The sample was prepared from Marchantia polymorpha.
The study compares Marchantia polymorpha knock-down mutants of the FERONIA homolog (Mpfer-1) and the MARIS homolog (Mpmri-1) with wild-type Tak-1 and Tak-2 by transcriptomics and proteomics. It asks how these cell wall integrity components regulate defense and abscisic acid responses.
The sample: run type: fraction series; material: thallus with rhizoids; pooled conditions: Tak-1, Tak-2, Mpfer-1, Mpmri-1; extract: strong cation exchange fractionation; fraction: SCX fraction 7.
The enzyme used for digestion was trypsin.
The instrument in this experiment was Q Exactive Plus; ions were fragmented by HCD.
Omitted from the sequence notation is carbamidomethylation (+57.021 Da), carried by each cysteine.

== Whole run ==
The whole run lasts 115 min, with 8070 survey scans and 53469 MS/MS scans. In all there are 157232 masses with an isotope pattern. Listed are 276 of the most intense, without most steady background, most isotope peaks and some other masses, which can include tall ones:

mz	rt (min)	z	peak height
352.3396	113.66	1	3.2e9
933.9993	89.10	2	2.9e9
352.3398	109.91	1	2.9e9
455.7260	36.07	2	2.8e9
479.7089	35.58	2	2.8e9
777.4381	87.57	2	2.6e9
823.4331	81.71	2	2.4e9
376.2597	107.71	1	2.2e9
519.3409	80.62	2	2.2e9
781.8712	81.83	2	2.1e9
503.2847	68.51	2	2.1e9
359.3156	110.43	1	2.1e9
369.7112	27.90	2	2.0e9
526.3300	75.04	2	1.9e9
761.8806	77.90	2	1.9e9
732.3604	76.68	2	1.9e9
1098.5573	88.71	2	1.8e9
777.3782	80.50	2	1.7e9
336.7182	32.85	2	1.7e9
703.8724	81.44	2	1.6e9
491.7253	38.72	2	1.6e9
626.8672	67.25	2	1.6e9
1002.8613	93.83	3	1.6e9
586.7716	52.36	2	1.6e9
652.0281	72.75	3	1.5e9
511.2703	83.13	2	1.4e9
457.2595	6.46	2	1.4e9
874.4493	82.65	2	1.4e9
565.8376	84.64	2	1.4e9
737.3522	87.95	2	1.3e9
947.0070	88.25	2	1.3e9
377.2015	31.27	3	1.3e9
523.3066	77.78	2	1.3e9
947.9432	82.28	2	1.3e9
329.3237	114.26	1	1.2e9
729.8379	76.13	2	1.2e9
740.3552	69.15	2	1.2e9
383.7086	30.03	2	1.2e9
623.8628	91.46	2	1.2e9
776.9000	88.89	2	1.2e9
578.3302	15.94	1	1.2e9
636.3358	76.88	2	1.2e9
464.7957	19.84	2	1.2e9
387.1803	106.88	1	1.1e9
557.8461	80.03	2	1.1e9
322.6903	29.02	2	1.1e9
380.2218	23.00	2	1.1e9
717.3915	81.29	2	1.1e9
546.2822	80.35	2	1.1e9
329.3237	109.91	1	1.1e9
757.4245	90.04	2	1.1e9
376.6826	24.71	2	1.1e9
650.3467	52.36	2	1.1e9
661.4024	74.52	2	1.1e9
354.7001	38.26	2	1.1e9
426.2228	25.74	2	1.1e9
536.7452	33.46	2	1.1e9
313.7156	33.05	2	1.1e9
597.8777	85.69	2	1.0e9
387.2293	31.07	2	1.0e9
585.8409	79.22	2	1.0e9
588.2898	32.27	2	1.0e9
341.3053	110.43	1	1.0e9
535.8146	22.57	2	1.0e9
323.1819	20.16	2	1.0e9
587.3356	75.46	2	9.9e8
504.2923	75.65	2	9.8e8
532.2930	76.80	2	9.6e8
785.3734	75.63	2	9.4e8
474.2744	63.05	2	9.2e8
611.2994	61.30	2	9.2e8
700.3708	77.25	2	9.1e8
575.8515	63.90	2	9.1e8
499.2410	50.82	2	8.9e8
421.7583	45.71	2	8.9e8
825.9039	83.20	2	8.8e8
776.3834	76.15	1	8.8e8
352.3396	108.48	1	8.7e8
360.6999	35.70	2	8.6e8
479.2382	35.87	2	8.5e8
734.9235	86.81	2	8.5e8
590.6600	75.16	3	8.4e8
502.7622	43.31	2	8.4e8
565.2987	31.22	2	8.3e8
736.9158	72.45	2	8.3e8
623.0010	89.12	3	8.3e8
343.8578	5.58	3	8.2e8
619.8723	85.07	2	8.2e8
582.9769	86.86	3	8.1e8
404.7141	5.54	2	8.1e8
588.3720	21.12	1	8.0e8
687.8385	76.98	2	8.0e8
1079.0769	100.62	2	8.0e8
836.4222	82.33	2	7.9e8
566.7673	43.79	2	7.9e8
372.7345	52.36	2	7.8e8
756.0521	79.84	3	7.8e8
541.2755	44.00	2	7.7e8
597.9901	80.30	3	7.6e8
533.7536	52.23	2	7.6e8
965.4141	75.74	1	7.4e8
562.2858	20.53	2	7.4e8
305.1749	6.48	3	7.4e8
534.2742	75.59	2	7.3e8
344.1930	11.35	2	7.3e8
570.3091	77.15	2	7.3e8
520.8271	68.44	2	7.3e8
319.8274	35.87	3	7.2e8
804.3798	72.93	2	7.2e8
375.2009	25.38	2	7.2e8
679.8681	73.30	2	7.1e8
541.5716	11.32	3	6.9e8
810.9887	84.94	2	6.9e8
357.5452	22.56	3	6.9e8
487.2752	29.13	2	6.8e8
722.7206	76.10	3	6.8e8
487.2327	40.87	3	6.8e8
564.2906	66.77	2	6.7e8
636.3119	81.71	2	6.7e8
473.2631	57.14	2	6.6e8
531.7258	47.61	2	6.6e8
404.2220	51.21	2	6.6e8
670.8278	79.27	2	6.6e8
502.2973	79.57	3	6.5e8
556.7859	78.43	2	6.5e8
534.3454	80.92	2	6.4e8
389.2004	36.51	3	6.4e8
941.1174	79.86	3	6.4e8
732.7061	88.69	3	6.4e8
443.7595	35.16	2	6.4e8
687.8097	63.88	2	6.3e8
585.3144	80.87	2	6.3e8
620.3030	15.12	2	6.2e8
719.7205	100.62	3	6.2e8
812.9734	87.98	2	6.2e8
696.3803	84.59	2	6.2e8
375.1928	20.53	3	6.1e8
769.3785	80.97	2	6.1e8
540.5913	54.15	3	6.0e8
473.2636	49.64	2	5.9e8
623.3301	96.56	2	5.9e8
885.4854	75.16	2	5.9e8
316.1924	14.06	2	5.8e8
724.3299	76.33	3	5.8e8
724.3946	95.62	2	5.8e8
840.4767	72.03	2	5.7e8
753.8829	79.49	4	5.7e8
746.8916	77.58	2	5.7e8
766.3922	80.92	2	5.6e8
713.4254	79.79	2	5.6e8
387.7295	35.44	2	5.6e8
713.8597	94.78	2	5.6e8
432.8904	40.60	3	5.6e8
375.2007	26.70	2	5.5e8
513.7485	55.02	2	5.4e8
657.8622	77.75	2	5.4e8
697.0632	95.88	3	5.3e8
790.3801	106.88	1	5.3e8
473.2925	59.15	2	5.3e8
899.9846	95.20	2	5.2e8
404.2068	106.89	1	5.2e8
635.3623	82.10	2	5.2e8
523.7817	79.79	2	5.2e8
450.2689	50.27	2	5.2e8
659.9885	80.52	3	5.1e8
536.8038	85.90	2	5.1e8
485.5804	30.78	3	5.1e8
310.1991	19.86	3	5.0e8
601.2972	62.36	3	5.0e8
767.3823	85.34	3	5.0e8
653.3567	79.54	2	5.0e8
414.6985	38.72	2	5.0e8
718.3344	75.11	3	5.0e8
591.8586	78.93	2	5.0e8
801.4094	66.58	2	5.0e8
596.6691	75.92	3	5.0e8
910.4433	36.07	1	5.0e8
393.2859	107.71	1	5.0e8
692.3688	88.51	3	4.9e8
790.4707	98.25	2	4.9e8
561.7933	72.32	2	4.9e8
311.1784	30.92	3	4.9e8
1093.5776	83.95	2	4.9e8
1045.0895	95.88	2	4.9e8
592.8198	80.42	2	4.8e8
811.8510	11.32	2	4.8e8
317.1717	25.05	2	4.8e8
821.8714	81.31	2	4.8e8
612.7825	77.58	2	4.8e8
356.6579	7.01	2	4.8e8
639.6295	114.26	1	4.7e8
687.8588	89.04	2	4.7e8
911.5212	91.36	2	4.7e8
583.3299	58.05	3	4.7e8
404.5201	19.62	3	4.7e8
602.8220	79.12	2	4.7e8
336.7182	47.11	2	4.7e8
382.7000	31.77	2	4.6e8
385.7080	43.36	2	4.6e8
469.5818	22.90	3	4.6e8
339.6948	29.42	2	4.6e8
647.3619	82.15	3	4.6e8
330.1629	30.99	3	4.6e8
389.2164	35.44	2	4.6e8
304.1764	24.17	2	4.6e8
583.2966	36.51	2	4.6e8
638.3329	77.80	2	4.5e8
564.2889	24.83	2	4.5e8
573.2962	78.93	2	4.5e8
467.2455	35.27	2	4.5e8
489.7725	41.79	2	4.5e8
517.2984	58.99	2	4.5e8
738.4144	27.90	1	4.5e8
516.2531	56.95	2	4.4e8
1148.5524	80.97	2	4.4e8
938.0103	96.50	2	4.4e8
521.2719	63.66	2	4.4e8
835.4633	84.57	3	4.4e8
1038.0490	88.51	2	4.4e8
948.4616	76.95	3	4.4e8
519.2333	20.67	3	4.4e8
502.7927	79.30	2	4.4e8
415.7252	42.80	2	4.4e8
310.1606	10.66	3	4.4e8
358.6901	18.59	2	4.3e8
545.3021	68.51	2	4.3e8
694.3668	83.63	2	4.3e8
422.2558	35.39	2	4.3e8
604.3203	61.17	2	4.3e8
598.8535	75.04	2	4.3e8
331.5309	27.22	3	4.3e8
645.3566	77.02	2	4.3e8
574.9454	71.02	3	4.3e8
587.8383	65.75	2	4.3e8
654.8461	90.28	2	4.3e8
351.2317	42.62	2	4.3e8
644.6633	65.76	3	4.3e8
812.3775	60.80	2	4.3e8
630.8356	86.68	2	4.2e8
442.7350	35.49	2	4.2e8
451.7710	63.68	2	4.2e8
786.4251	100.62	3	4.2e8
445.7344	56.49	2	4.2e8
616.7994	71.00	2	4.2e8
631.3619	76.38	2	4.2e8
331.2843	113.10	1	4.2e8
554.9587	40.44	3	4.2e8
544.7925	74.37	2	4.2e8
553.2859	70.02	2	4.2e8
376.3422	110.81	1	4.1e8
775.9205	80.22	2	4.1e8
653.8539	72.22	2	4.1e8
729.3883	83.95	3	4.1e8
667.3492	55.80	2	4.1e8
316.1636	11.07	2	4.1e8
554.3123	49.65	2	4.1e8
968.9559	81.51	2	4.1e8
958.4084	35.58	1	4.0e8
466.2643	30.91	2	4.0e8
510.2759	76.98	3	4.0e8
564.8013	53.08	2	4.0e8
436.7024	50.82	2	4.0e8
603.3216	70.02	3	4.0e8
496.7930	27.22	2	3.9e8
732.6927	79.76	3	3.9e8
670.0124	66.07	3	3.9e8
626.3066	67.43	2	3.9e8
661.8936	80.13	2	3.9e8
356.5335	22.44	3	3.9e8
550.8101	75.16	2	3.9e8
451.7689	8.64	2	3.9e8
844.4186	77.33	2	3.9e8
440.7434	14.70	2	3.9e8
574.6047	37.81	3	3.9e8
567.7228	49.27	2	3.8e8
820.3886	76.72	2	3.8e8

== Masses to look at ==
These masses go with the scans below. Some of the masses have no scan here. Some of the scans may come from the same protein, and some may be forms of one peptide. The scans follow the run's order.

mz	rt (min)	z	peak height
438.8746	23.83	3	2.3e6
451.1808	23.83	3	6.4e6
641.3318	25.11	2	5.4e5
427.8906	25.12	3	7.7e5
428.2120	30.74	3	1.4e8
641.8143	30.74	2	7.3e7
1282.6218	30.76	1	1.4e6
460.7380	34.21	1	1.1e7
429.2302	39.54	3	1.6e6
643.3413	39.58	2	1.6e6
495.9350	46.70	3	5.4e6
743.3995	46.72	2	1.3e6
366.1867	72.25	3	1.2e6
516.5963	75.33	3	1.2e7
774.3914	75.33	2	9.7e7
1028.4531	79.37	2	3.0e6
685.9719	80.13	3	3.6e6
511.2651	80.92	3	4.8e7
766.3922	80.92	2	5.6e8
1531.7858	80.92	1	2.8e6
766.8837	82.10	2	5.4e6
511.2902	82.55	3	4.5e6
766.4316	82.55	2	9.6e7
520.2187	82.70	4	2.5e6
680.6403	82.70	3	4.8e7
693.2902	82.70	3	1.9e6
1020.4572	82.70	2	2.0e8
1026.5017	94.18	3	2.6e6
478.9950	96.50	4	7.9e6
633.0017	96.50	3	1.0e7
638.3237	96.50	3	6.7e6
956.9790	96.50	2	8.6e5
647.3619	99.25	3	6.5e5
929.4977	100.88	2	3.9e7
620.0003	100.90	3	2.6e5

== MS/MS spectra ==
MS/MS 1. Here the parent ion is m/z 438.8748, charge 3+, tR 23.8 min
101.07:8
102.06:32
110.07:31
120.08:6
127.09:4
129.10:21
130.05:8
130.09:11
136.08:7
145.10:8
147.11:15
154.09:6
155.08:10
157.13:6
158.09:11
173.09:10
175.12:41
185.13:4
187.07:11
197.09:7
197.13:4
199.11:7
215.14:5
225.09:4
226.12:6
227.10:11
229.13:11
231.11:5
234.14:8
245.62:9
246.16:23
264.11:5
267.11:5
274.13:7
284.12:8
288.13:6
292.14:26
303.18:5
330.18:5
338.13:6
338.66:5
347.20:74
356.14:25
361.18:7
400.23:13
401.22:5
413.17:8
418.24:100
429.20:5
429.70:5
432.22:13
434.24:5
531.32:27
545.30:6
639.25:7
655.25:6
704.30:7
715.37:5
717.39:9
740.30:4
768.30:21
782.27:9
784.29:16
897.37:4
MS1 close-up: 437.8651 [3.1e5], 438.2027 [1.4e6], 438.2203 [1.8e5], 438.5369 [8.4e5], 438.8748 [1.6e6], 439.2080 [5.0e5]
Ions assigned: no assignments
Best match: unassigned

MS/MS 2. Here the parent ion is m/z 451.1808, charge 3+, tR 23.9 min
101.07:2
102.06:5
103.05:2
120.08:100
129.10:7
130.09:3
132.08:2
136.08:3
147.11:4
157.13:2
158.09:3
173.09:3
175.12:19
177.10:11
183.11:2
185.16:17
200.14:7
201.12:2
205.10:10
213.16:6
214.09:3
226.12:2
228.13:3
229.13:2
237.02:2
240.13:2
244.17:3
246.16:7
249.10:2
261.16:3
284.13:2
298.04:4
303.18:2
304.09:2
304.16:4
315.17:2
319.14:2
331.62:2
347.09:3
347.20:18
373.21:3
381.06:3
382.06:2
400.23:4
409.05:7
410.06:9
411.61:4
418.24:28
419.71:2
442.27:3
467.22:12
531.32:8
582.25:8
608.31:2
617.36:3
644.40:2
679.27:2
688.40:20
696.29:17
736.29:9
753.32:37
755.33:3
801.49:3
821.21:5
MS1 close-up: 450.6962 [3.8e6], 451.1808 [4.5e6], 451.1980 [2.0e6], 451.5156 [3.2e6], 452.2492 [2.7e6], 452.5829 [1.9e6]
Ions assigned: imm E at 102.06, y1-NH3 at 158.09, y1 at 175.12, y2-NH3 at 229.13, y2 at 246.16, y3 at 347.20, y4-H2O at 400.23, y4 at 418.24, y5 at 531.32, b7 at 821.21
Best match: M(ox)AHPEGELATAR, carrying an iron(III) ion in place of three protons (+52.911 Da) at an undetermined site, doubtful; MAH(ox)PEGELATAR with an iron(III) ion in place of three protons (+52.911 Da) (unlocalised), doubtful
Source protein: (S)-2-hydroxy-acid oxidase (Mp_1g01210, A0AAF6AK88), if the peptide is right

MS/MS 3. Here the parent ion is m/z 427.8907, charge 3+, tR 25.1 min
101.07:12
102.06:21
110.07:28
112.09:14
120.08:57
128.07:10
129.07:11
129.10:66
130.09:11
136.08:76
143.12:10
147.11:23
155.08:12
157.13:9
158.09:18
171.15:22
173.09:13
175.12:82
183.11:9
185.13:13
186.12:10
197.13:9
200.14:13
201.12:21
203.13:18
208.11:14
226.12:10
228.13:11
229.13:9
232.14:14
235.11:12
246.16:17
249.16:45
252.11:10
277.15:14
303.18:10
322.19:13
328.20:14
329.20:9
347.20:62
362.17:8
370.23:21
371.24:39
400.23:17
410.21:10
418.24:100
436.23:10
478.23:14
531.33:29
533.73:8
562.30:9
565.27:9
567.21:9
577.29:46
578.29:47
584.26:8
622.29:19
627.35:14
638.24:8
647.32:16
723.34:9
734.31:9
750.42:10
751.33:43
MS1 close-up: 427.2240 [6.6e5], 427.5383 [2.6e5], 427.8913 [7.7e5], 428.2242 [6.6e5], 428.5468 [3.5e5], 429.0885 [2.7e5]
Ions assigned: imm E at 102.06, imm H at 110.07, imm R-NH3 at 112.09, a2 at 157.13, y1-NH3 at 158.09, y1 at 175.12, b2 at 185.13, y2-NH3 at 229.13, y2 at 246.16, b3 at 322.19, y3 at 347.20, y4-H2O at 400.23, y4 at 418.24, b4 at 436.23, y5 at 531.33, b5 at 565.27, b6 at 622.29, a7 at 723.34, b7-NH3 at 734.31, b7 at 751.33
Best match: LAHNEGELATAR, confident
Source protein: a variant or close relative of (S)-2-hydroxy-acid oxidase (Mp_1g01210, A0AAF6AK88)

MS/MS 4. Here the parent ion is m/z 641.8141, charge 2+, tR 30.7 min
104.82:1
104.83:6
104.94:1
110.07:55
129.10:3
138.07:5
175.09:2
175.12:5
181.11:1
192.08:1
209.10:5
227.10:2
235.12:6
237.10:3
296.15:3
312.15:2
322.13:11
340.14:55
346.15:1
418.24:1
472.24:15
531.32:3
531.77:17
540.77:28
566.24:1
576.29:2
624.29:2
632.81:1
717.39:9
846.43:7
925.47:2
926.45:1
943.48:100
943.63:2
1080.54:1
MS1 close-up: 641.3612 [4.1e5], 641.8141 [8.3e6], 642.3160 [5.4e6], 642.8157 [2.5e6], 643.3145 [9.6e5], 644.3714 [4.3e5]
Ions assigned: imm H at 110.07, a2 at 175.09, y1 at 175.12, internal AH-CO at 181.11, internal AH at 209.10, internal PE at 227.10, internal HP at 235.12, a3 at 312.15, b3-H2O at 322.13, b3 at 340.14, y4 at 418.24, y9++ at 472.24, y5 at 531.32, y10-H2O++ at 531.77, y10++ at 540.77, b5 at 566.24, y11++ at 576.29, precursor-H2O++ at 632.81, y7 at 717.39, y8 at 846.43, y9-H2O at 925.47, y9-NH3 at 926.45, y9 at 943.48, y10 at 1080.54
Best match: MAHPEGELATAR, confident
Source protein: (S)-2-hydroxy-acid oxidase (Mp_1g01210, A0AAF6AK88)

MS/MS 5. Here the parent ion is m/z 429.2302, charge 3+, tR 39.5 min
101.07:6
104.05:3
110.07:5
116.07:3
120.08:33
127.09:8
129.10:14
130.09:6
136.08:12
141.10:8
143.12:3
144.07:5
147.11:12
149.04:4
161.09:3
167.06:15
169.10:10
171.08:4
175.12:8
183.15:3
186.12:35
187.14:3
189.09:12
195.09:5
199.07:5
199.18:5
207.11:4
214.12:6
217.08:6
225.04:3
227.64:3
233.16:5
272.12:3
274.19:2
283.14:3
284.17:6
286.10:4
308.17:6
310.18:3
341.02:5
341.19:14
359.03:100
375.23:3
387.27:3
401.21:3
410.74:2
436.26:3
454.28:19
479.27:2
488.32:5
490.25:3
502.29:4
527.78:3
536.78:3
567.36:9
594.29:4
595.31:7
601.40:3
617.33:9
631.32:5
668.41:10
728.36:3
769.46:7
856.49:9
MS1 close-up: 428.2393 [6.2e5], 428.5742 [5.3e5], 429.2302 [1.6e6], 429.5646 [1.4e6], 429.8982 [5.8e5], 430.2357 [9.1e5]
Ions assigned: imm H at 110.07, y1-H2O at 129.10, y1-NH3 at 130.09, y1 at 147.11, a2 at 186.12, b2 at 214.12, y4++ at 227.64, y2 at 284.17, internal LGH at 308.17, y3 at 341.19, y4-H2O at 436.26, y4 at 454.28, y9++ at 479.27, y10-H2O++ at 527.78, y10++ at 536.78, y5 at 567.36, y6 at 668.41, y7 at 769.46, y8 at 856.49
Best match: NVDTSTTILGHK, confident
Source protein: (S)-2-hydroxy-acid oxidase (Mp_1g01210, A0AAF6AK88)

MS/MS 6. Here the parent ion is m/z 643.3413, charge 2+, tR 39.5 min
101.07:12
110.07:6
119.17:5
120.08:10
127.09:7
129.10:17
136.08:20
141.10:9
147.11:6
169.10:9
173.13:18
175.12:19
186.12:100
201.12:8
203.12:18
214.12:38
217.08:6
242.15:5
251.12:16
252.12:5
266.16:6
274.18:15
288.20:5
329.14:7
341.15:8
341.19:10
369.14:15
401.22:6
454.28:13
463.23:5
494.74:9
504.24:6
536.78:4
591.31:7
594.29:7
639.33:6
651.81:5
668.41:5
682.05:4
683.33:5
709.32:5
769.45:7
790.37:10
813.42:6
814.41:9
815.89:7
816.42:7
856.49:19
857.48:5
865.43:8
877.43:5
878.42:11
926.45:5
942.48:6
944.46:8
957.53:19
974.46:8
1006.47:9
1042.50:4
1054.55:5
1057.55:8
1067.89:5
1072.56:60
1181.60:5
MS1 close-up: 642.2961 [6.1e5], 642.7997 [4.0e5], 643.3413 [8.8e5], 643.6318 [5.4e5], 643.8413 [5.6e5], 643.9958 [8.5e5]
The same neutral mass as scan 5, at another charge and at about the same time. Recurring here: that scan's b2, y1, y3, y4, y6, y7, y8 and y10++.
Ions assigned: imm H at 110.07, y1-H2O at 129.10, y1 at 147.11, a2 at 186.12, b2 at 214.12, internal DT at 217.08, y2-H2O at 266.16, b3 at 329.14, y3 at 341.19, y4 at 454.28, y10++ at 536.78, y6 at 668.41, y7 at 769.45, y8 at 856.49, y9 at 957.53, y10-H2O at 1054.55, y10 at 1072.56
Best match: NVDTSTTILGHK, confident
Source protein: (S)-2-hydroxy-acid oxidase (Mp_1g01210, A0AAF6AK88)

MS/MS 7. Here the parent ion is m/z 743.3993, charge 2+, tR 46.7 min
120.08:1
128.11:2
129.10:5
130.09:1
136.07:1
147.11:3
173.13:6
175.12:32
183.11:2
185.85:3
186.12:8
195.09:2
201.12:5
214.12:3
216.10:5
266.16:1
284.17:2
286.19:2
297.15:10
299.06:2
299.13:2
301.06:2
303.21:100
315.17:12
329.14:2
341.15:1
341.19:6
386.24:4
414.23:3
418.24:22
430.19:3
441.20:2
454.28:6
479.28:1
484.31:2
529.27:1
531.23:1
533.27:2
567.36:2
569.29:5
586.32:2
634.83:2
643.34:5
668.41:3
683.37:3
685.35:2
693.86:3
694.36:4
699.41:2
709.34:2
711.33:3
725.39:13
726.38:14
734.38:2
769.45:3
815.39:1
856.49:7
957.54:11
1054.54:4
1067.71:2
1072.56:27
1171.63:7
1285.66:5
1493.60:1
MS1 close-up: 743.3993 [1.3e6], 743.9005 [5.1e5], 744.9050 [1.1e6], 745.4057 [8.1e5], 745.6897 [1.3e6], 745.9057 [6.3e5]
Against scan 5, this peptide measures about 200.12 Da heavier. Recurring here: scan 5's y2, y3, y4, y5, y6, y7, y8 and y9++. Moved by the same mass: that scan's b2 to 414.23 (b4 here).
Ions assigned: y1-H2O at 129.10, y1-NH3 at 130.09, y1 at 147.11, a2 at 173.13, b2-H2O at 183.11, b2 at 201.12, y2-H2O at 266.16, y2 at 284.17, b3-H2O at 297.15, b3 at 315.17, internal NVD at 329.14, y3 at 341.19, a4 at 386.24, b4 at 414.23, internal TNVD at 430.19, y4 at 454.28, y9++ at 479.28, b5 at 529.27, y5 at 567.36, y11++ at 586.32, y12-NH3++ at 634.83, y12++ at 643.34, y6 at 668.41, y13-NH3++ at 685.35, y13++ at 693.86, y13++ iso1 at 694.36, y7 at 769.45, y8 at 856.49, y9 at 957.54, y10-H2O at 1054.54, y10 at 1072.56, y11 at 1171.63, y12 at 1285.66
Best match: VTNVDTSTTILGHK, confident
Source protein: (S)-2-hydroxy-acid oxidase (Mp_1g01210, A0AAF6AK88)

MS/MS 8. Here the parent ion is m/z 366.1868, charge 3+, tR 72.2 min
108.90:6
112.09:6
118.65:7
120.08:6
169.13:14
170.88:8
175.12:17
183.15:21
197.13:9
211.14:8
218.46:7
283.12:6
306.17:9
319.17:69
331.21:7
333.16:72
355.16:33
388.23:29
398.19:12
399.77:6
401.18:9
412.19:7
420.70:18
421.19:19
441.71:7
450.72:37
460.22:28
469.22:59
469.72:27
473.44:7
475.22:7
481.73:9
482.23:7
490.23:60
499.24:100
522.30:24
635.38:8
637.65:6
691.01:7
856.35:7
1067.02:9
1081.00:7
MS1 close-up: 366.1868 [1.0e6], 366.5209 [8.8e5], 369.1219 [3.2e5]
Ions assigned: imm R-NH3 at 112.09, imm F at 120.08, a2 at 169.13, y1 at 175.12, b2 at 197.13, y3 at 331.21, y9+++ at 333.16, y4 at 388.23, y7++ at 401.18, y8-H2O++ at 441.71, y8++ at 450.72, y9-H2O++ at 490.23, y9++ at 499.24
Best match: VPVFLDGGVR with a calcium ion in place of two protons (+37.947 Da); the site is not settled, fairly confident
Source protein: (S)-2-hydroxy-acid oxidase (Mp_1g01210, A0AAF6AK88)

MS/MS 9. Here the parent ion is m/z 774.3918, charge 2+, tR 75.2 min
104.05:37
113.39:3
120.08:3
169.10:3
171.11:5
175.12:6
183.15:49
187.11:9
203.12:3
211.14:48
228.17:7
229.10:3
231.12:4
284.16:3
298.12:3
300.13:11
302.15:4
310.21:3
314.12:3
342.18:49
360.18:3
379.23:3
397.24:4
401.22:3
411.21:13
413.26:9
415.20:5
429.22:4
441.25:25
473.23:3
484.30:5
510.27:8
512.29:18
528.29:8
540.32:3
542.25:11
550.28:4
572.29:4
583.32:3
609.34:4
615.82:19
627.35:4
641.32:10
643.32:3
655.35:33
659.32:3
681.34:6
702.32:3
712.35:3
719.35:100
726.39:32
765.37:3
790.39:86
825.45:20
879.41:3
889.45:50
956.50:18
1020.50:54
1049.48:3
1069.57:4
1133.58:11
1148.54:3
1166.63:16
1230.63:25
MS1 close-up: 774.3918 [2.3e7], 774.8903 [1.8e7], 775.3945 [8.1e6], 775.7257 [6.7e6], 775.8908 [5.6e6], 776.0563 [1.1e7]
Ions assigned: imm M at 104.05, b2-H2O at 169.10, internal VA at 171.11, y1 at 175.12, internal PI-CO at 183.15, b2 at 187.11, internal MV-CO at 203.12, internal PI at 211.14, internal MP at 229.10, internal MV at 231.12, b3-H2O at 300.13, internal MVA at 302.15, internal MPI at 342.18, b4 at 415.20, internal SMPI at 429.22, internal PIMV at 441.25, internal MPIM at 473.23, b5-H2O at 510.27, internal PIMVA at 512.29, b5 at 528.29, internal PIMVAP at 609.34, y11++ at 615.82, b6-H2O at 641.32, y6-CH4SO at 655.35, b6 at 659.32, y12++ at 681.34, y6-NH3 at 702.32, y6 at 719.35, y7-CH4SO at 726.39, y7 at 790.39, y8-CH4SO at 825.45, y8 at 889.45, y9-CH4SO at 956.50, y9 at 1020.50, y10 at 1133.58, y11-CH4SO at 1166.63, y11 at 1230.63
Best match: VSMPIMVAPTAM(ox)QR, confident
Source protein: (S)-2-hydroxy-acid oxidase (Mp_1g01210, A0AAF6AK88)

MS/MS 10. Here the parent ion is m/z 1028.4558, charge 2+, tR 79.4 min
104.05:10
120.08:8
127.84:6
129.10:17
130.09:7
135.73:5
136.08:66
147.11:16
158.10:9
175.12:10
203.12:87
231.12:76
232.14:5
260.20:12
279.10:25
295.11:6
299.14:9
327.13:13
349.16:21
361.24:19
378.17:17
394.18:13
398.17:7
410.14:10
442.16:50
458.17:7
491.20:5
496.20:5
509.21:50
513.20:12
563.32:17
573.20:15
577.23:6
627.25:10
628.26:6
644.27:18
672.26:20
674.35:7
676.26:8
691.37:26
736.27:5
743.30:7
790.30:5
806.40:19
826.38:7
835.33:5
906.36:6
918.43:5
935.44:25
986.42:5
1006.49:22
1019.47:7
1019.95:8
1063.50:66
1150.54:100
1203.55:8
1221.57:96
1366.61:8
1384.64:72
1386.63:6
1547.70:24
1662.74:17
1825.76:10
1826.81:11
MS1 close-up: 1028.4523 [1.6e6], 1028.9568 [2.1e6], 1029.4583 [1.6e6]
Ions assigned: imm M at 104.05, y1-H2O at 129.10, y1-NH3 at 130.09, imm Y at 136.08, y1 at 147.11, a2 at 203.12, b2 at 231.12, y2 at 260.20, internal YD at 279.10, internal YY-CO at 299.14, internal YY at 327.13, y3 at 361.24, internal VYD at 378.17, b3 at 394.18, internal YYA at 398.17, internal YDY at 442.16, b4-H2O at 491.20, b4 at 509.21, internal DYYA at 513.20, y4 at 563.32, a5 at 644.27, b5 at 672.26, y5-NH3 at 674.35, y5 at 691.37, y6 at 806.40, b6 at 835.33, b7 at 906.36, y7 at 935.44, y8 at 1006.49, y9 at 1063.50, y10 at 1150.54, y11 at 1221.57, y12-H2O at 1366.61, y12 at 1384.64, y13 at 1547.70, y14 at 1662.74
Best match: MVYDYYASGAEDQW(ox)TLK, fairly confident
Source protein: (S)-2-hydroxy-acid oxidase (Mp_1g01210, A0AAF6AK88)

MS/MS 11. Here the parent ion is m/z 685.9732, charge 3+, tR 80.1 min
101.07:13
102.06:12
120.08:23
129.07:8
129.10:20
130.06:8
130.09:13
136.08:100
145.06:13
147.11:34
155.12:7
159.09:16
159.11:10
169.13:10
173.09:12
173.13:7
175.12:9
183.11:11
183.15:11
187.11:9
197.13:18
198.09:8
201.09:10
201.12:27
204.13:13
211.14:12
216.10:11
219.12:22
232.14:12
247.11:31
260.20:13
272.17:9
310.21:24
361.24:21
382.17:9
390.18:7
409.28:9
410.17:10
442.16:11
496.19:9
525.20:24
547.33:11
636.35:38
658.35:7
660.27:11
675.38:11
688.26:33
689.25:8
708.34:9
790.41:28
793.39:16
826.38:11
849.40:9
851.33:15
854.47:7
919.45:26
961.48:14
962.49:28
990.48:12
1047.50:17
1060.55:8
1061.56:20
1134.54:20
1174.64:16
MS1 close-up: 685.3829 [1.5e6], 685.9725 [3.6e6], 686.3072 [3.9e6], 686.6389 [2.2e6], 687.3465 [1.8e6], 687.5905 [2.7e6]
Same neutral mass as scan 10, at another charge. A modification may sit on another residue here, which would move the fragments between the two sites. Recurring here: that scan's y1, y2 and y3.
Ions assigned: imm Q at 101.07, imm E at 102.06, internal GA at 129.07, y1-H2O at 129.10, y1-NH3 at 130.09, imm Y at 136.08, internal SG at 145.06, y1 at 147.11, imm W at 159.09, internal AE-CO at 173.09, b2-CH4SO at 183.11, internal ASG-H2O at 198.09, internal AE at 201.09, internal ASG at 216.10, a2 at 219.12, b2 at 247.11, y2 at 260.20, y3 at 361.24, a3 at 382.17, b3 at 410.17, internal YDY at 442.16, b4 at 525.20, y4 at 547.33, y5-NH3 at 658.35, a5 at 660.27, y5 at 675.38, b5 at 688.26, y6 at 790.41, b6 at 851.33, y7 at 919.45, y8 at 990.48, y9 at 1047.50, y10 at 1134.54
Best match: M(ox)VYDYYASGAEDQWTLK, confident
Source protein: (S)-2-hydroxy-acid oxidase (Mp_1g01210, A0AAF6AK88)
Probably mixed in: VPLVIQLTDDEK [z=2] - b2 at 197.13, b3 at 310.21, b4 at 409.28, y8 at 961.48, y9 at 1060.55

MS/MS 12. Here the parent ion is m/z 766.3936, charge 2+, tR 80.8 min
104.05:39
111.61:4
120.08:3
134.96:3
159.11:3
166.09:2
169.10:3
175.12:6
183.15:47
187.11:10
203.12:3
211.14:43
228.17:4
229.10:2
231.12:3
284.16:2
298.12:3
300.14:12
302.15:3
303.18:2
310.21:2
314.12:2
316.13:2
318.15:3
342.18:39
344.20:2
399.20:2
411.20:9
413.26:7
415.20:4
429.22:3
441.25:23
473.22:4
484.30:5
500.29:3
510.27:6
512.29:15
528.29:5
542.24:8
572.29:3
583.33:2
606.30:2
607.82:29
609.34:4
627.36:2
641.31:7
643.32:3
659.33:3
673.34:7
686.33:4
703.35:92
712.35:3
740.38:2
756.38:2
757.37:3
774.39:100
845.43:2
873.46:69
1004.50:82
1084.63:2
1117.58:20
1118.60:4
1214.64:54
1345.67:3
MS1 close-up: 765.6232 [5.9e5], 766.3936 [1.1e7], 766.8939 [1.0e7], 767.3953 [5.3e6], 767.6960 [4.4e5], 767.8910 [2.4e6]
Relative to scan 9, the neutral mass is about 16.00 Da lighter. Recurring here: scan 9's b2, b4, b5, b6 and y1. Shifted by that mass: that scan's y6 to 703.35, y7 to 774.39, y8 to 873.46, y9 to 1004.50, y10 to 1117.58.
Ions assigned: imm M at 104.05, a2 at 159.11, b2-H2O at 169.10, y1 at 175.12, internal PI-CO at 183.15, b2 at 187.11, internal MV-CO at 203.12, internal PI at 211.14, internal MP at 229.10, internal MV at 231.12, internal SMP-H2O at 298.12, b3-H2O at 300.14, internal MVA at 302.15, y2 at 303.18, internal SMP at 316.13, b3 at 318.15, internal MPI at 342.18, internal IMV at 344.20, internal MVAP at 399.20, b4 at 415.20, internal SMPI at 429.22, internal PIMV at 441.25, internal MPIM at 473.22, a5 at 500.29, b5-H2O at 510.27, internal PIMVA at 512.29, b5 at 528.29, y5 at 606.30, y11++ at 607.82, internal PIMVAP at 609.34, b6-H2O at 641.31, b6 at 659.33, y12++ at 673.34, y6-NH3 at 686.33, y6 at 703.35, b7-H2O at 740.38, y7-H2O at 756.38, y7-NH3 at 757.37, y7 at 774.39, y8 at 873.46, y9 at 1004.50, y10 at 1117.58, y11 at 1214.64, y12 at 1345.67
Best match: VSMPIMVAPTAMQR, confident
Source protein: (S)-2-hydroxy-acid oxidase (Mp_1g01210, A0AAF6AK88)

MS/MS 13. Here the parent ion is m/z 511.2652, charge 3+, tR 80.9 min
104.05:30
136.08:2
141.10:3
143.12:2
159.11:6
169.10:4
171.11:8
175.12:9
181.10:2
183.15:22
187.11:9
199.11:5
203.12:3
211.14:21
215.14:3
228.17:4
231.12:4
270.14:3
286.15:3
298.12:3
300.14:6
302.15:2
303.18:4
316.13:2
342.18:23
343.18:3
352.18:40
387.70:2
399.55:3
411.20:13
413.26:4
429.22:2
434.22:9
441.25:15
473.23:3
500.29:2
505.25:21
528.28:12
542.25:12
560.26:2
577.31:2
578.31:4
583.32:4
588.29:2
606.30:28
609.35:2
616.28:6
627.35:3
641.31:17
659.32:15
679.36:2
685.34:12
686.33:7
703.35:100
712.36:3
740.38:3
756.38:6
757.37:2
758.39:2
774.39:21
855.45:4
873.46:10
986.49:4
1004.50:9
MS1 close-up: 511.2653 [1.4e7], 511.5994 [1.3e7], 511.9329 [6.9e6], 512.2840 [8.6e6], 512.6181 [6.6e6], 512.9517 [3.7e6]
Same neutral mass as scan 12, in a different charge state and at about the same time. The peaks in common include that scan's b6, y1, y2, y5, y6, y7, y8 and y9.
Ions assigned: imm M at 104.05, internal VA-CO at 143.12, a2 at 159.11, b2-H2O at 169.10, internal VA at 171.11, y1 at 175.12, internal PT-H2O at 181.10, internal PI-CO at 183.15, b2 at 187.11, internal PT at 199.11, internal MV-CO at 203.12, internal PI at 211.14, internal MV at 231.12, internal APT at 270.14, y2-NH3 at 286.15, internal SMP-H2O at 298.12, b3-H2O at 300.14, internal MVA at 302.15, y2 at 303.18, internal SMP at 316.13, internal MPI at 342.18, y6++ at 352.18, y7++ at 387.70, internal SMPI at 429.22, y3 at 434.22, internal PIMV at 441.25, internal MPIM at 473.23, a5 at 500.29, y4 at 505.25, b5 at 528.28, y5-H2O at 588.29, y5 at 606.30, internal PIMVAP at 609.35, b6-H2O at 641.31, b6 at 659.32, y6-H2O at 685.34, y6-NH3 at 686.33, y6 at 703.35, b7-H2O at 740.38, y7-H2O at 756.38, b7 at 758.39, y7 at 774.39, y8-H2O at 855.45, y8 at 873.46, y9-H2O at 986.49, y9 at 1004.50
Best match: VSMPIMVAPTAMQR, confident
Source protein: (S)-2-hydroxy-acid oxidase (Mp_1g01210, A0AAF6AK88)

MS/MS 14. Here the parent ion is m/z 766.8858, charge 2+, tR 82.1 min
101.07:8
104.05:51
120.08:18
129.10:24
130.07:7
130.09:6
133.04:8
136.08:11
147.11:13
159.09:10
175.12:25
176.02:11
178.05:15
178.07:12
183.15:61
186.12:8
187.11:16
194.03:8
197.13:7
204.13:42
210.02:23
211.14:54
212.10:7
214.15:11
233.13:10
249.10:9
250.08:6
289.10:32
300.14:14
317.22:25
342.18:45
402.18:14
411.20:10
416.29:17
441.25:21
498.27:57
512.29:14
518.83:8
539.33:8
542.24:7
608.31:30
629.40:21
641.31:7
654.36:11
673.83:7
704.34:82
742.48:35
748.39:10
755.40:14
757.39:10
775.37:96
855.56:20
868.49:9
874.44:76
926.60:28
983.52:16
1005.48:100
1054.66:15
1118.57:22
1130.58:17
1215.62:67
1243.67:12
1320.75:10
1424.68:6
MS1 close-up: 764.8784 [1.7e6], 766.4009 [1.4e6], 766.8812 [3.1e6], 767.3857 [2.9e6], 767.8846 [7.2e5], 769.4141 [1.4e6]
Compared with scan 13, this peptide measures about 0.98 Da heavier. Recurring here: that scan's b2 and y1. Shifted by that mass: scan 13's y6 to 704.34, y7 to 775.37, y8 to 874.44, y9 to 1005.48.
Ions assigned: imm M at 104.05, y1 at 175.12, internal PI-CO at 183.15, b2 at 187.11, internal PI at 211.14, b3-H2O at 300.14, internal MPI at 342.18, internal PIMV at 441.25, internal PIMVA at 512.29, y11++ at 608.31, b6-H2O at 641.31, y12++ at 673.83, y6 at 704.34, y7 at 775.37, y8 at 874.44, y9 at 1005.48, y10 at 1118.57, y11 at 1215.62
Best match: VSMPIMVAPTAMQ(deam)R, fairly confident
Source protein: (S)-2-hydroxy-acid oxidase (Mp_1g01210, A0AAF6AK88)

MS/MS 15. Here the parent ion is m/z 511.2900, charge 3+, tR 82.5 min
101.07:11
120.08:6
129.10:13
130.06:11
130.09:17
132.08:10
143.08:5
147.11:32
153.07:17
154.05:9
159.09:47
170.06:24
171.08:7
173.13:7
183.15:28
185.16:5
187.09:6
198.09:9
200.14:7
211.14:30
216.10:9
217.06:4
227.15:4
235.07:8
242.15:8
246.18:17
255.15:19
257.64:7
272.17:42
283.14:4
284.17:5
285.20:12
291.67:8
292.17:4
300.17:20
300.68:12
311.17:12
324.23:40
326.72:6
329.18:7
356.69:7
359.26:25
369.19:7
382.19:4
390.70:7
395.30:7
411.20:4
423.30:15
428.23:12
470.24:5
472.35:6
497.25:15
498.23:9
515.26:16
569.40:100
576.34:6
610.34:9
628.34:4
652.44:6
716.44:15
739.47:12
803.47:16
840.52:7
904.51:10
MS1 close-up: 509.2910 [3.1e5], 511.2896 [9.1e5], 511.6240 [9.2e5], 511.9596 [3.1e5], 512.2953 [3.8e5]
Ions assigned: imm Q at 101.07, y1-H2O at 129.10, y1-NH3 at 130.09, y1 at 147.11, imm W at 159.09, internal PI-CO at 183.15, internal QS-H2O at 198.09, internal PI at 211.14, internal QS at 216.10, internal SM(ox)-H2O at 217.06, internal SM(ox) at 235.07, internal LQ at 242.15, y2 at 246.18, a2 at 272.17, y5++ at 285.20, b2 at 300.17, internal LQS-H2O at 311.17, internal PIL at 324.23, internal LQS at 329.18, y3 at 359.26, b3-NH3 at 411.20, internal PILV at 423.30, b3 at 428.23, y4 at 472.35, b4-H2O at 497.25, b4-NH3 at 498.23, b4 at 515.26, y5 at 569.40, b5-H2O at 610.34, b5 at 628.34, y6-CH4SO at 652.44, y6 at 716.44, y7-CH4SO at 739.47, y7 at 803.47, y8-CH4SO at 840.52, y8 at 904.51
Best match: WLQSITSM(ox)PILVK, confident
Source protein: (S)-2-hydroxy-acid oxidase (Mp_1g01210, A0AAF6AK88)

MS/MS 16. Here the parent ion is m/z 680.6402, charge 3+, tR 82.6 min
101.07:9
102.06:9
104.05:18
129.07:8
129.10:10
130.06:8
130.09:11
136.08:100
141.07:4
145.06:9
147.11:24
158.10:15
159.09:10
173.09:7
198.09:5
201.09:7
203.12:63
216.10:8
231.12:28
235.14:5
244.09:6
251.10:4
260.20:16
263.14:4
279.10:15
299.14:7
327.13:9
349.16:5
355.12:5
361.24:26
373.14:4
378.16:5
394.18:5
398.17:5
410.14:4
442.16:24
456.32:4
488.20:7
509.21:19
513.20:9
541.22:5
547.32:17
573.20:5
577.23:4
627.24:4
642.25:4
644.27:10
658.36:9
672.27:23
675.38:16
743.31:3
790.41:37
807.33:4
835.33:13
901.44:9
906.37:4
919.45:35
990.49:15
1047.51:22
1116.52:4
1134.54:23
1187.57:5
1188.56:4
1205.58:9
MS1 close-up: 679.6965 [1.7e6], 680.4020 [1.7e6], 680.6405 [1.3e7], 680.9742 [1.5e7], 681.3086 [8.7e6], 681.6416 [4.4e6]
Against scan 10, the neutral mass is about 16.00 Da lighter. Shared peaks include scan 10's b3, b4, b5, b6, b7, y1, y2 and y3. Moved by the same mass: scan 10's y4 to 547.32, y5 to 675.38, y6 to 790.41, y7 to 919.45, y8 to 990.49.
Ions assigned: imm Q at 101.07, imm E at 102.06, imm M at 104.05, internal GA at 129.07, y1-H2O at 129.10, y1-NH3 at 130.09, imm Y at 136.08, internal SG at 145.06, y1 at 147.11, imm W at 159.09, internal AE-CO at 173.09, internal ASG-H2O at 198.09, internal AE at 201.09, a2 at 203.12, internal ASG at 216.10, b2 at 231.12, internal VY-CO at 235.14, internal DQ at 244.09, internal YD-CO at 251.10, y2 at 260.20, internal VY at 263.14, internal YD at 279.10, internal YY-CO at 299.14, internal YY at 327.13, internal EDQ-H2O at 355.12, y3 at 361.24, internal EDQ at 373.14, internal VYD at 378.16, b3 at 394.18, internal YYA at 398.17, internal YDY at 442.16, b4 at 509.21, internal DYYA at 513.20, internal VYDY at 541.22, y4 at 547.32, a5 at 644.27, y5-NH3 at 658.36, b5 at 672.27, y5 at 675.38, y6 at 790.41, b6 at 835.33, y7-H2O at 901.44, b7 at 906.37, y7 at 919.45, y8 at 990.49, y9 at 1047.51, y10-H2O at 1116.52, y10 at 1134.54, y11-H2O at 1187.57, y11-NH3 at 1188.56, y11 at 1205.58
Best match: MVYDYYASGAEDQWTLK, confident
Source protein: (S)-2-hydroxy-acid oxidase (Mp_1g01210, A0AAF6AK88)

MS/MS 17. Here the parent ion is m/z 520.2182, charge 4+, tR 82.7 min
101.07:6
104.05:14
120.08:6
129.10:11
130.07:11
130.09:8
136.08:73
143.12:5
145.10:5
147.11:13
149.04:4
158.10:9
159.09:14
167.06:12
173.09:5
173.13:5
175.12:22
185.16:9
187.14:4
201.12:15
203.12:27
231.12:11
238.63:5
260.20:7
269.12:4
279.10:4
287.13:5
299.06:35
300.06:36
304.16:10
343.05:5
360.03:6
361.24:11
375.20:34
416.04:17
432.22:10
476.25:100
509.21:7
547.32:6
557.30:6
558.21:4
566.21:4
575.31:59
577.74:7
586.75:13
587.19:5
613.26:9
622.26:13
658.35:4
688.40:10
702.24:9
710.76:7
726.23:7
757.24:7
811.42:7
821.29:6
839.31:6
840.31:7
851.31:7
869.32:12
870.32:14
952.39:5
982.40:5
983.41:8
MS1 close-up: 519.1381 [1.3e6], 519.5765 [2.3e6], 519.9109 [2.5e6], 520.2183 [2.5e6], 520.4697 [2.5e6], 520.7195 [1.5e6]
Relative to scan 16, the neutral mass is about 37.94 Da heavier. The peaks in common include that scan's b2, b4, y1, y2, y3 and y4.
Ions assigned: imm Q at 101.07, imm M at 104.05, y1-H2O at 129.10, y1-NH3 at 130.09, imm Y at 136.08, y1 at 147.11, imm W at 159.09, a2 at 203.12, b2 at 231.12, y2 at 260.20, internal ASGA at 287.13, y3 at 361.24, b4 at 509.21, y4 at 547.32, y10-H2O++ at 577.74, y10++ at 586.75, y11-H2O++ at 613.26, y11++ at 622.26, y5-NH3 at 658.35
Best match: MVYDYYASGAEDQWTLK and a calcium ion in place of two protons (+37.947 Da), position not fixed by the fragments, fairly confident
Source protein: (S)-2-hydroxy-acid oxidase (Mp_1g01210, A0AAF6AK88)

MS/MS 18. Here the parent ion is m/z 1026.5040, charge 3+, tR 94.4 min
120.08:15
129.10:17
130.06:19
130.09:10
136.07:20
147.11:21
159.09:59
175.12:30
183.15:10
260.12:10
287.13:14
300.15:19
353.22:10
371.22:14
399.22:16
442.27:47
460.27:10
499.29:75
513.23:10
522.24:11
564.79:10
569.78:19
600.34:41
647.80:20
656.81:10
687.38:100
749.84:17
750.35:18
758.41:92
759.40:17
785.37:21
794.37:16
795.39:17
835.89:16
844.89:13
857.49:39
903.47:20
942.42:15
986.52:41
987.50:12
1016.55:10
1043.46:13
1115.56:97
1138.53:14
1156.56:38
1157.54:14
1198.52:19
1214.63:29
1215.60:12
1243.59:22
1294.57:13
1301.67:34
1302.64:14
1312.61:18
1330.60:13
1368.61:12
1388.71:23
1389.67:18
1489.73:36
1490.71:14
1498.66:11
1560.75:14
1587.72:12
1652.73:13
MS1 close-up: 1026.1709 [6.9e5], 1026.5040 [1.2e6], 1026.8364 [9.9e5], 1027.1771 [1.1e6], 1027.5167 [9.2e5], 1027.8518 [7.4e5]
Ions assigned: imm W at 159.09, y1 at 175.12, internal ATS at 260.12, internal EVA at 300.15, y4 at 442.27, y5 at 499.29, b10-H2O++ at 513.23, b10++ at 522.24, b11-H2O++ at 569.78, y6 at 600.34, b13-H2O++ at 656.81, y7 at 687.38, b14-H2O++ at 749.84, b14-H2O++ iso1 at 750.35, y8 at 758.41, b15-H2O++ at 785.37, b15++ at 794.37, b8 at 795.39, b16-H2O++ at 835.89, b16++ at 844.89, y9 at 857.49, b9 at 942.42, y10 at 986.52, b10 at 1043.46, y11 at 1115.56, b11-H2O at 1138.53, b11 at 1156.56, y12 at 1214.63, a12 at 1215.60, b12 at 1243.59, y13 at 1301.67, b13-H2O at 1312.61, b13 at 1330.60, y14 at 1388.71, y15 at 1489.73, y16 at 1560.75, b15 at 1587.72
Best match: AVASHDTIM(ox)TLSSWATSSVEEVASTGPGIR selected as M+1, confident
Source protein: (S)-2-hydroxy-acid oxidase (Mp_1g01210, A0AAF6AK88)

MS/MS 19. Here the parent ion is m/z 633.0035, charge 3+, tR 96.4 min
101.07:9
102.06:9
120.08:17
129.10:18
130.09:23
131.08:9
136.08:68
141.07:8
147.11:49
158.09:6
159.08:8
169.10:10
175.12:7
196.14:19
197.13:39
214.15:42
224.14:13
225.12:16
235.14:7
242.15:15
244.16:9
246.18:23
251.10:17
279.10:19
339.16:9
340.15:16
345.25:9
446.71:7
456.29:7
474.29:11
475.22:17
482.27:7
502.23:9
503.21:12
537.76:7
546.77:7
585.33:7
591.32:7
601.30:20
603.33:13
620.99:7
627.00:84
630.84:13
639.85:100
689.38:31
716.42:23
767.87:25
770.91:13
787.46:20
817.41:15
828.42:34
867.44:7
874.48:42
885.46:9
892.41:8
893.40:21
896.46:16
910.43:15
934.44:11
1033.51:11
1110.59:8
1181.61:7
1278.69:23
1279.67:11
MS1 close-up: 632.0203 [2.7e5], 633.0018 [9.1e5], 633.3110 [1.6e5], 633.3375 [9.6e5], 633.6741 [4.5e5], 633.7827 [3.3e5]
Ions assigned: no assignments
Best match: none found

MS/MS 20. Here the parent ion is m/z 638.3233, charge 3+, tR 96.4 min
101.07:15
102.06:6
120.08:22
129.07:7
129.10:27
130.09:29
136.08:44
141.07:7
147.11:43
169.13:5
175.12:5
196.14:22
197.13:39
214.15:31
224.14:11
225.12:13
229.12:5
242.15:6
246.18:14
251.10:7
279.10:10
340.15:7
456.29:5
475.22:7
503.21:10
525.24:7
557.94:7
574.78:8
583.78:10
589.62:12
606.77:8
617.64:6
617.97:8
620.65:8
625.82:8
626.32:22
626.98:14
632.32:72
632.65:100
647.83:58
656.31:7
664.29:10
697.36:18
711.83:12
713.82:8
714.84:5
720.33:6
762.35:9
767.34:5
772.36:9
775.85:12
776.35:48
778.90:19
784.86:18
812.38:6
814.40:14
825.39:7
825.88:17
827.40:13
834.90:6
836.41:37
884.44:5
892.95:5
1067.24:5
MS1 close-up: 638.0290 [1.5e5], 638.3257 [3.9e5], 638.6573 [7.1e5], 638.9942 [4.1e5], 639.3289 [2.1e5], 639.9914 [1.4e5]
Ions assigned: a1 at 101.07, imm E at 102.06, y1-H2O at 129.10, y1-NH3 at 130.09, imm Y at 136.08, y1 at 147.11, internal VP-CO at 169.13, internal VP at 197.13, a2 at 214.15, b2-H2O at 224.14, b2-NH3 at 225.12, internal LD at 229.12, b2 at 242.15, y2 at 246.18, internal DY-CO at 251.10, internal DY at 279.10, b3-NH3 at 340.15, internal DYVP at 475.22, b4-NH3 at 503.21, y15+++ at 557.94, precursor-H2O+++ at 632.32, precursor-NH3+++ at 632.65, y12++ at 647.83, y13++ at 697.36, y14++ at 778.90, y7 at 825.39, y15-H2O++ at 827.40, y15++ at 836.41, y16-NH3++ at 884.44, y16++ at 892.95
Best match: QLDYVPATISALEEVVK and a calcium ion in place of two protons (+37.947 Da), position not fixed by the fragments, fairly confident
Source protein: (S)-2-hydroxy-acid oxidase (Mp_1g01210, A0AAF6AK88)

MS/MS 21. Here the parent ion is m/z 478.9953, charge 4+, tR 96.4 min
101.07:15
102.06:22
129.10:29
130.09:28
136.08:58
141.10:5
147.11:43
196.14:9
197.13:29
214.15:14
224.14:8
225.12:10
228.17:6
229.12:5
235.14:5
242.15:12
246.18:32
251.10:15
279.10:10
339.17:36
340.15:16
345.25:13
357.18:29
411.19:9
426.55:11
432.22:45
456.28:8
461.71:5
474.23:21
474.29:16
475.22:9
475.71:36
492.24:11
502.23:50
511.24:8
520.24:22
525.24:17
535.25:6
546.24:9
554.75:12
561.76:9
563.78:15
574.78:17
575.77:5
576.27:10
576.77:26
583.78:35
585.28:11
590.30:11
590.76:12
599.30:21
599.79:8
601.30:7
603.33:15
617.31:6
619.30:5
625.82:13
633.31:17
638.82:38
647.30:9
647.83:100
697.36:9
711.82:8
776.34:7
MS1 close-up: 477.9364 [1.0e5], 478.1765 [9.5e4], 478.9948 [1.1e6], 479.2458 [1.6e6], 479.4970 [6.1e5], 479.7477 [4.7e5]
The same neutral mass as scan 20, in a different charge state and at about the same time. Shared peaks include that scan's b2, y1, y2, y12++ and y13++.
Ions assigned: a1 at 101.07, imm E at 102.06, y1-H2O at 129.10, y1-NH3 at 130.09, imm Y at 136.08, y1 at 147.11, internal VP at 197.13, a2 at 214.15, b2-H2O at 224.14, b2-NH3 at 225.12, y2-H2O at 228.17, internal LD at 229.12, b2 at 242.15, y2 at 246.18, internal DY-CO at 251.10, internal DY at 279.10, b3-H2O at 339.17, b3-NH3 at 340.15, y3 at 345.25, b3 at 357.18, y4-H2O at 456.28, y4 at 474.29, a4 at 492.24, b4-H2O at 502.23, b4 at 520.24, y10++ at 563.78, y11-H2O++ at 590.30, y11++ at 599.30, b5-H2O at 601.30, b5 at 619.30, y12-H2O++ at 638.82, y12++ at 647.83, y13++ at 697.36
Best match: QLDYVPATISALEEVVK + a calcium ion in place of two protons (+37.947 Da) (site open), fairly confident
Source protein: (S)-2-hydroxy-acid oxidase (Mp_1g01210, A0AAF6AK88)

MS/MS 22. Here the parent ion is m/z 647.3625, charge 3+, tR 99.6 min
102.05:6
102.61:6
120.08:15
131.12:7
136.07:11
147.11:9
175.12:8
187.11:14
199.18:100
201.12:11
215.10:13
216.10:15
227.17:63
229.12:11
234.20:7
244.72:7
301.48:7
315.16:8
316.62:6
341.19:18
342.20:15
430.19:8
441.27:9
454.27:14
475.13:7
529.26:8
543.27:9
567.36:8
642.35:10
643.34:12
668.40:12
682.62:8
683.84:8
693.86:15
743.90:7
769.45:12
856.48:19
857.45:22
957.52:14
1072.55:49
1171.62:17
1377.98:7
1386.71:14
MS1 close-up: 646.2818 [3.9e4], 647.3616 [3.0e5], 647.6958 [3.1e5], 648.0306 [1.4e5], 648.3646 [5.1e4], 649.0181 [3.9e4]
Relative to scan 7, this peptide measures about 454.28 Da heavier. Recurring here: that scan's y4, y5, y6, y8, y9, y10, y12++ and y13++. Moved by the same mass: scan 7's b3 to 769.45 (b7 here).
Ions assigned: y1 at 147.11, internal DV-CO at 187.11, a2 at 199.18, internal VT at 201.12, internal DV at 215.10, internal TN at 216.10, b2 at 227.17, internal ID at 229.12, internal VTN at 315.16, y3 at 341.19, internal LID at 342.20, internal DVTN at 430.19, internal LIDV at 441.27, y4 at 454.27, y5 at 567.36, y12++ at 643.34, y6 at 668.40, y13++ at 693.86, b7 at 769.45, y8 at 856.48, y16++ at 857.45, y9 at 957.52, y10 at 1072.55, b11 at 1171.62, y13 at 1386.71
Best match: ILIDVTNVDTSTTILGHK, confident
Source protein: (S)-2-hydroxy-acid oxidase (Mp_1g01210, A0AAF6AK88)

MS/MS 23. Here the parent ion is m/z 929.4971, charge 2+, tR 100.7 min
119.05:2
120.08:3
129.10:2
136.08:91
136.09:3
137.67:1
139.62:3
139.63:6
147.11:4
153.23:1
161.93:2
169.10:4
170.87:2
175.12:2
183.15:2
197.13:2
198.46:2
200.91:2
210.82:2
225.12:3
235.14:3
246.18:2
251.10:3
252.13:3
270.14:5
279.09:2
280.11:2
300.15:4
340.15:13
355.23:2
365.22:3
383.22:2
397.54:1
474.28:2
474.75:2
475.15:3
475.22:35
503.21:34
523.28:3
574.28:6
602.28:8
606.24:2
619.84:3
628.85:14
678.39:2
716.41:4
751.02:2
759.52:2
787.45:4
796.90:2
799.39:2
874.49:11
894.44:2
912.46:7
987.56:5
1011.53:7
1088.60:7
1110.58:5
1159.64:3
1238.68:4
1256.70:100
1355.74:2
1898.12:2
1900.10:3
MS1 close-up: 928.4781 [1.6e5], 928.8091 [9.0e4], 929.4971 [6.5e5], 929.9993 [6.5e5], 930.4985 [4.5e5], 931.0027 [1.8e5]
Ions assigned: y1-H2O at 129.10, imm Y at 136.08, y1 at 147.11, internal PA at 169.10, a2 at 197.13, b2 at 225.12, y2 at 246.18, internal DY-CO at 251.10, internal PAT-H2O at 252.13, internal PAT at 270.14, internal DY at 279.09, b3 at 340.15, internal PATI at 383.22, a4 at 475.22, b4 at 503.21, a5 at 574.28, b5 at 602.28, y12-H2O++ at 619.84, y12++ at 628.85, y13++ at 678.39, y6 at 716.41, y7 at 787.45, y8 at 874.49, y9 at 987.56, y10 at 1088.60, y11 at 1159.64, y12-H2O at 1238.68, y12 at 1256.70
Best match: (pyro)-QLDYVPATISALEEVVK, confident
Source protein: (S)-2-hydroxy-acid oxidase (Mp_1g01210, A0AAF6AK88)

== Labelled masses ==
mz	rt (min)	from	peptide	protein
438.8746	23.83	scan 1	unknown	-
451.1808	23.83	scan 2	M(ox)AHPEGELATAR and an iron(III) ion in place of three protons (+52.911 Da), position not fixed by the fragments (only a guess)	(S)-2-hydroxy-acid oxidase (A0AAF6AK88), if the peptide is right
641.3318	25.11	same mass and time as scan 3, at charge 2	LAHNEGELATAR	a variant or close relative of (S)-2-hydroxy-acid oxidase (A0AAF6AK88)
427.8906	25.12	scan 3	LAHNEGELATAR	a variant or close relative of (S)-2-hydroxy-acid oxidase (A0AAF6AK88)
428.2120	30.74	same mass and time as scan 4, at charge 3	MAHPEGELATAR	(S)-2-hydroxy-acid oxidase (A0AAF6AK88)
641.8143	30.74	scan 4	MAHPEGELATAR	(S)-2-hydroxy-acid oxidase (A0AAF6AK88)
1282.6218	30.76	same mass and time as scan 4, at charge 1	MAHPEGELATAR	(S)-2-hydroxy-acid oxidase (A0AAF6AK88)
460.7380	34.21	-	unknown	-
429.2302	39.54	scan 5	NVDTSTTILGHK	(S)-2-hydroxy-acid oxidase (A0AAF6AK88)
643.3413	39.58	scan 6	NVDTSTTILGHK	(S)-2-hydroxy-acid oxidase (A0AAF6AK88)
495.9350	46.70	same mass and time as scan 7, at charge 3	VTNVDTSTTILGHK	(S)-2-hydroxy-acid oxidase (A0AAF6AK88)
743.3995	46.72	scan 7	VTNVDTSTTILGHK	(S)-2-hydroxy-acid oxidase (A0AAF6AK88)
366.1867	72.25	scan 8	VPVFLDGGVR and a calcium ion in place of two protons (+37.947 Da), position not fixed by the fragments	(S)-2-hydroxy-acid oxidase (A0AAF6AK88)
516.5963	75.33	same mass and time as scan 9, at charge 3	VSMPIMVAPTAM(ox)QR	(S)-2-hydroxy-acid oxidase (A0AAF6AK88)
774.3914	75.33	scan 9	VSMPIMVAPTAM(ox)QR	(S)-2-hydroxy-acid oxidase (A0AAF6AK88)
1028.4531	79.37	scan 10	MVYDYYASGAEDQW(ox)TLK	(S)-2-hydroxy-acid oxidase (A0AAF6AK88)
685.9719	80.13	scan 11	M(ox)VYDYYASGAEDQWTLK	(S)-2-hydroxy-acid oxidase (A0AAF6AK88)
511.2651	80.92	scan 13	VSMPIMVAPTAMQR	(S)-2-hydroxy-acid oxidase (A0AAF6AK88)
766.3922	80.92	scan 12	VSMPIMVAPTAMQR	(S)-2-hydroxy-acid oxidase (A0AAF6AK88)
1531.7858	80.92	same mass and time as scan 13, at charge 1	VSMPIMVAPTAMQR	(S)-2-hydroxy-acid oxidase (A0AAF6AK88)
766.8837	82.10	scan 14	VSMPIMVAPTAMQ(deam)R	(S)-2-hydroxy-acid oxidase (A0AAF6AK88)
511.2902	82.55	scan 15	WLQSITSM(ox)PILVK	(S)-2-hydroxy-acid oxidase (A0AAF6AK88)
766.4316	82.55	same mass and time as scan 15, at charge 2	WLQSITSM(ox)PILVK	(S)-2-hydroxy-acid oxidase (A0AAF6AK88)
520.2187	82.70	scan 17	MVYDYYASGAEDQWTLK + a calcium ion in place of two protons (+37.947 Da) (site open)	(S)-2-hydroxy-acid oxidase (A0AAF6AK88)
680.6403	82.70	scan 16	MVYDYYASGAEDQWTLK	(S)-2-hydroxy-acid oxidase (A0AAF6AK88)
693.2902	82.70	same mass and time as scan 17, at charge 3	MVYDYYASGAEDQWTLK plus a calcium ion in place of two protons (+37.947 Da), site not determined	(S)-2-hydroxy-acid oxidase (A0AAF6AK88)
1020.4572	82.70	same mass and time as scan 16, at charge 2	MVYDYYASGAEDQWTLK	(S)-2-hydroxy-acid oxidase (A0AAF6AK88)
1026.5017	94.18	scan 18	AVASHDTIM(ox)TLSSWATSSVEEVASTGPGIR selected as M+1	(S)-2-hydroxy-acid oxidase (A0AAF6AK88)
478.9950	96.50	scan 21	QLDYVPATISALEEVVK plus a calcium ion in place of two protons (+37.947 Da), site not determined	(S)-2-hydroxy-acid oxidase (A0AAF6AK88)
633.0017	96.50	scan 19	unknown	-
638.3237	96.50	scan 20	QLDYVPATISALEEVVK + a calcium ion in place of two protons (+37.947 Da) (site open)	(S)-2-hydroxy-acid oxidase (A0AAF6AK88)
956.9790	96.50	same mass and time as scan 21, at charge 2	QLDYVPATISALEEVVK and a calcium ion in place of two protons (+37.947 Da), position not fixed by the fragments	(S)-2-hydroxy-acid oxidase (A0AAF6AK88)
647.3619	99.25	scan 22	ILIDVTNVDTSTTILGHK	(S)-2-hydroxy-acid oxidase (A0AAF6AK88)
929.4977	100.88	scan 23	(pyro)-QLDYVPATISALEEVVK	(S)-2-hydroxy-acid oxidase (A0AAF6AK88)
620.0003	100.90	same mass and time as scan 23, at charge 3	(pyro)-QLDYVPATISALEEVVK	(S)-2-hydroxy-acid oxidase (A0AAF6AK88)

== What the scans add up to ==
- Scans 3, 4, 5, 6, 7, 8, 9, 10, 11, 12, 13, 14, 15, 16, 17, 18, 20, 21, 22 and 23: 11 peptides of (S)-2-hydroxy-acid oxidase (Mp_1g01210, A0AAF6AK88) or of its close relatives. Scan 2 may belong here too.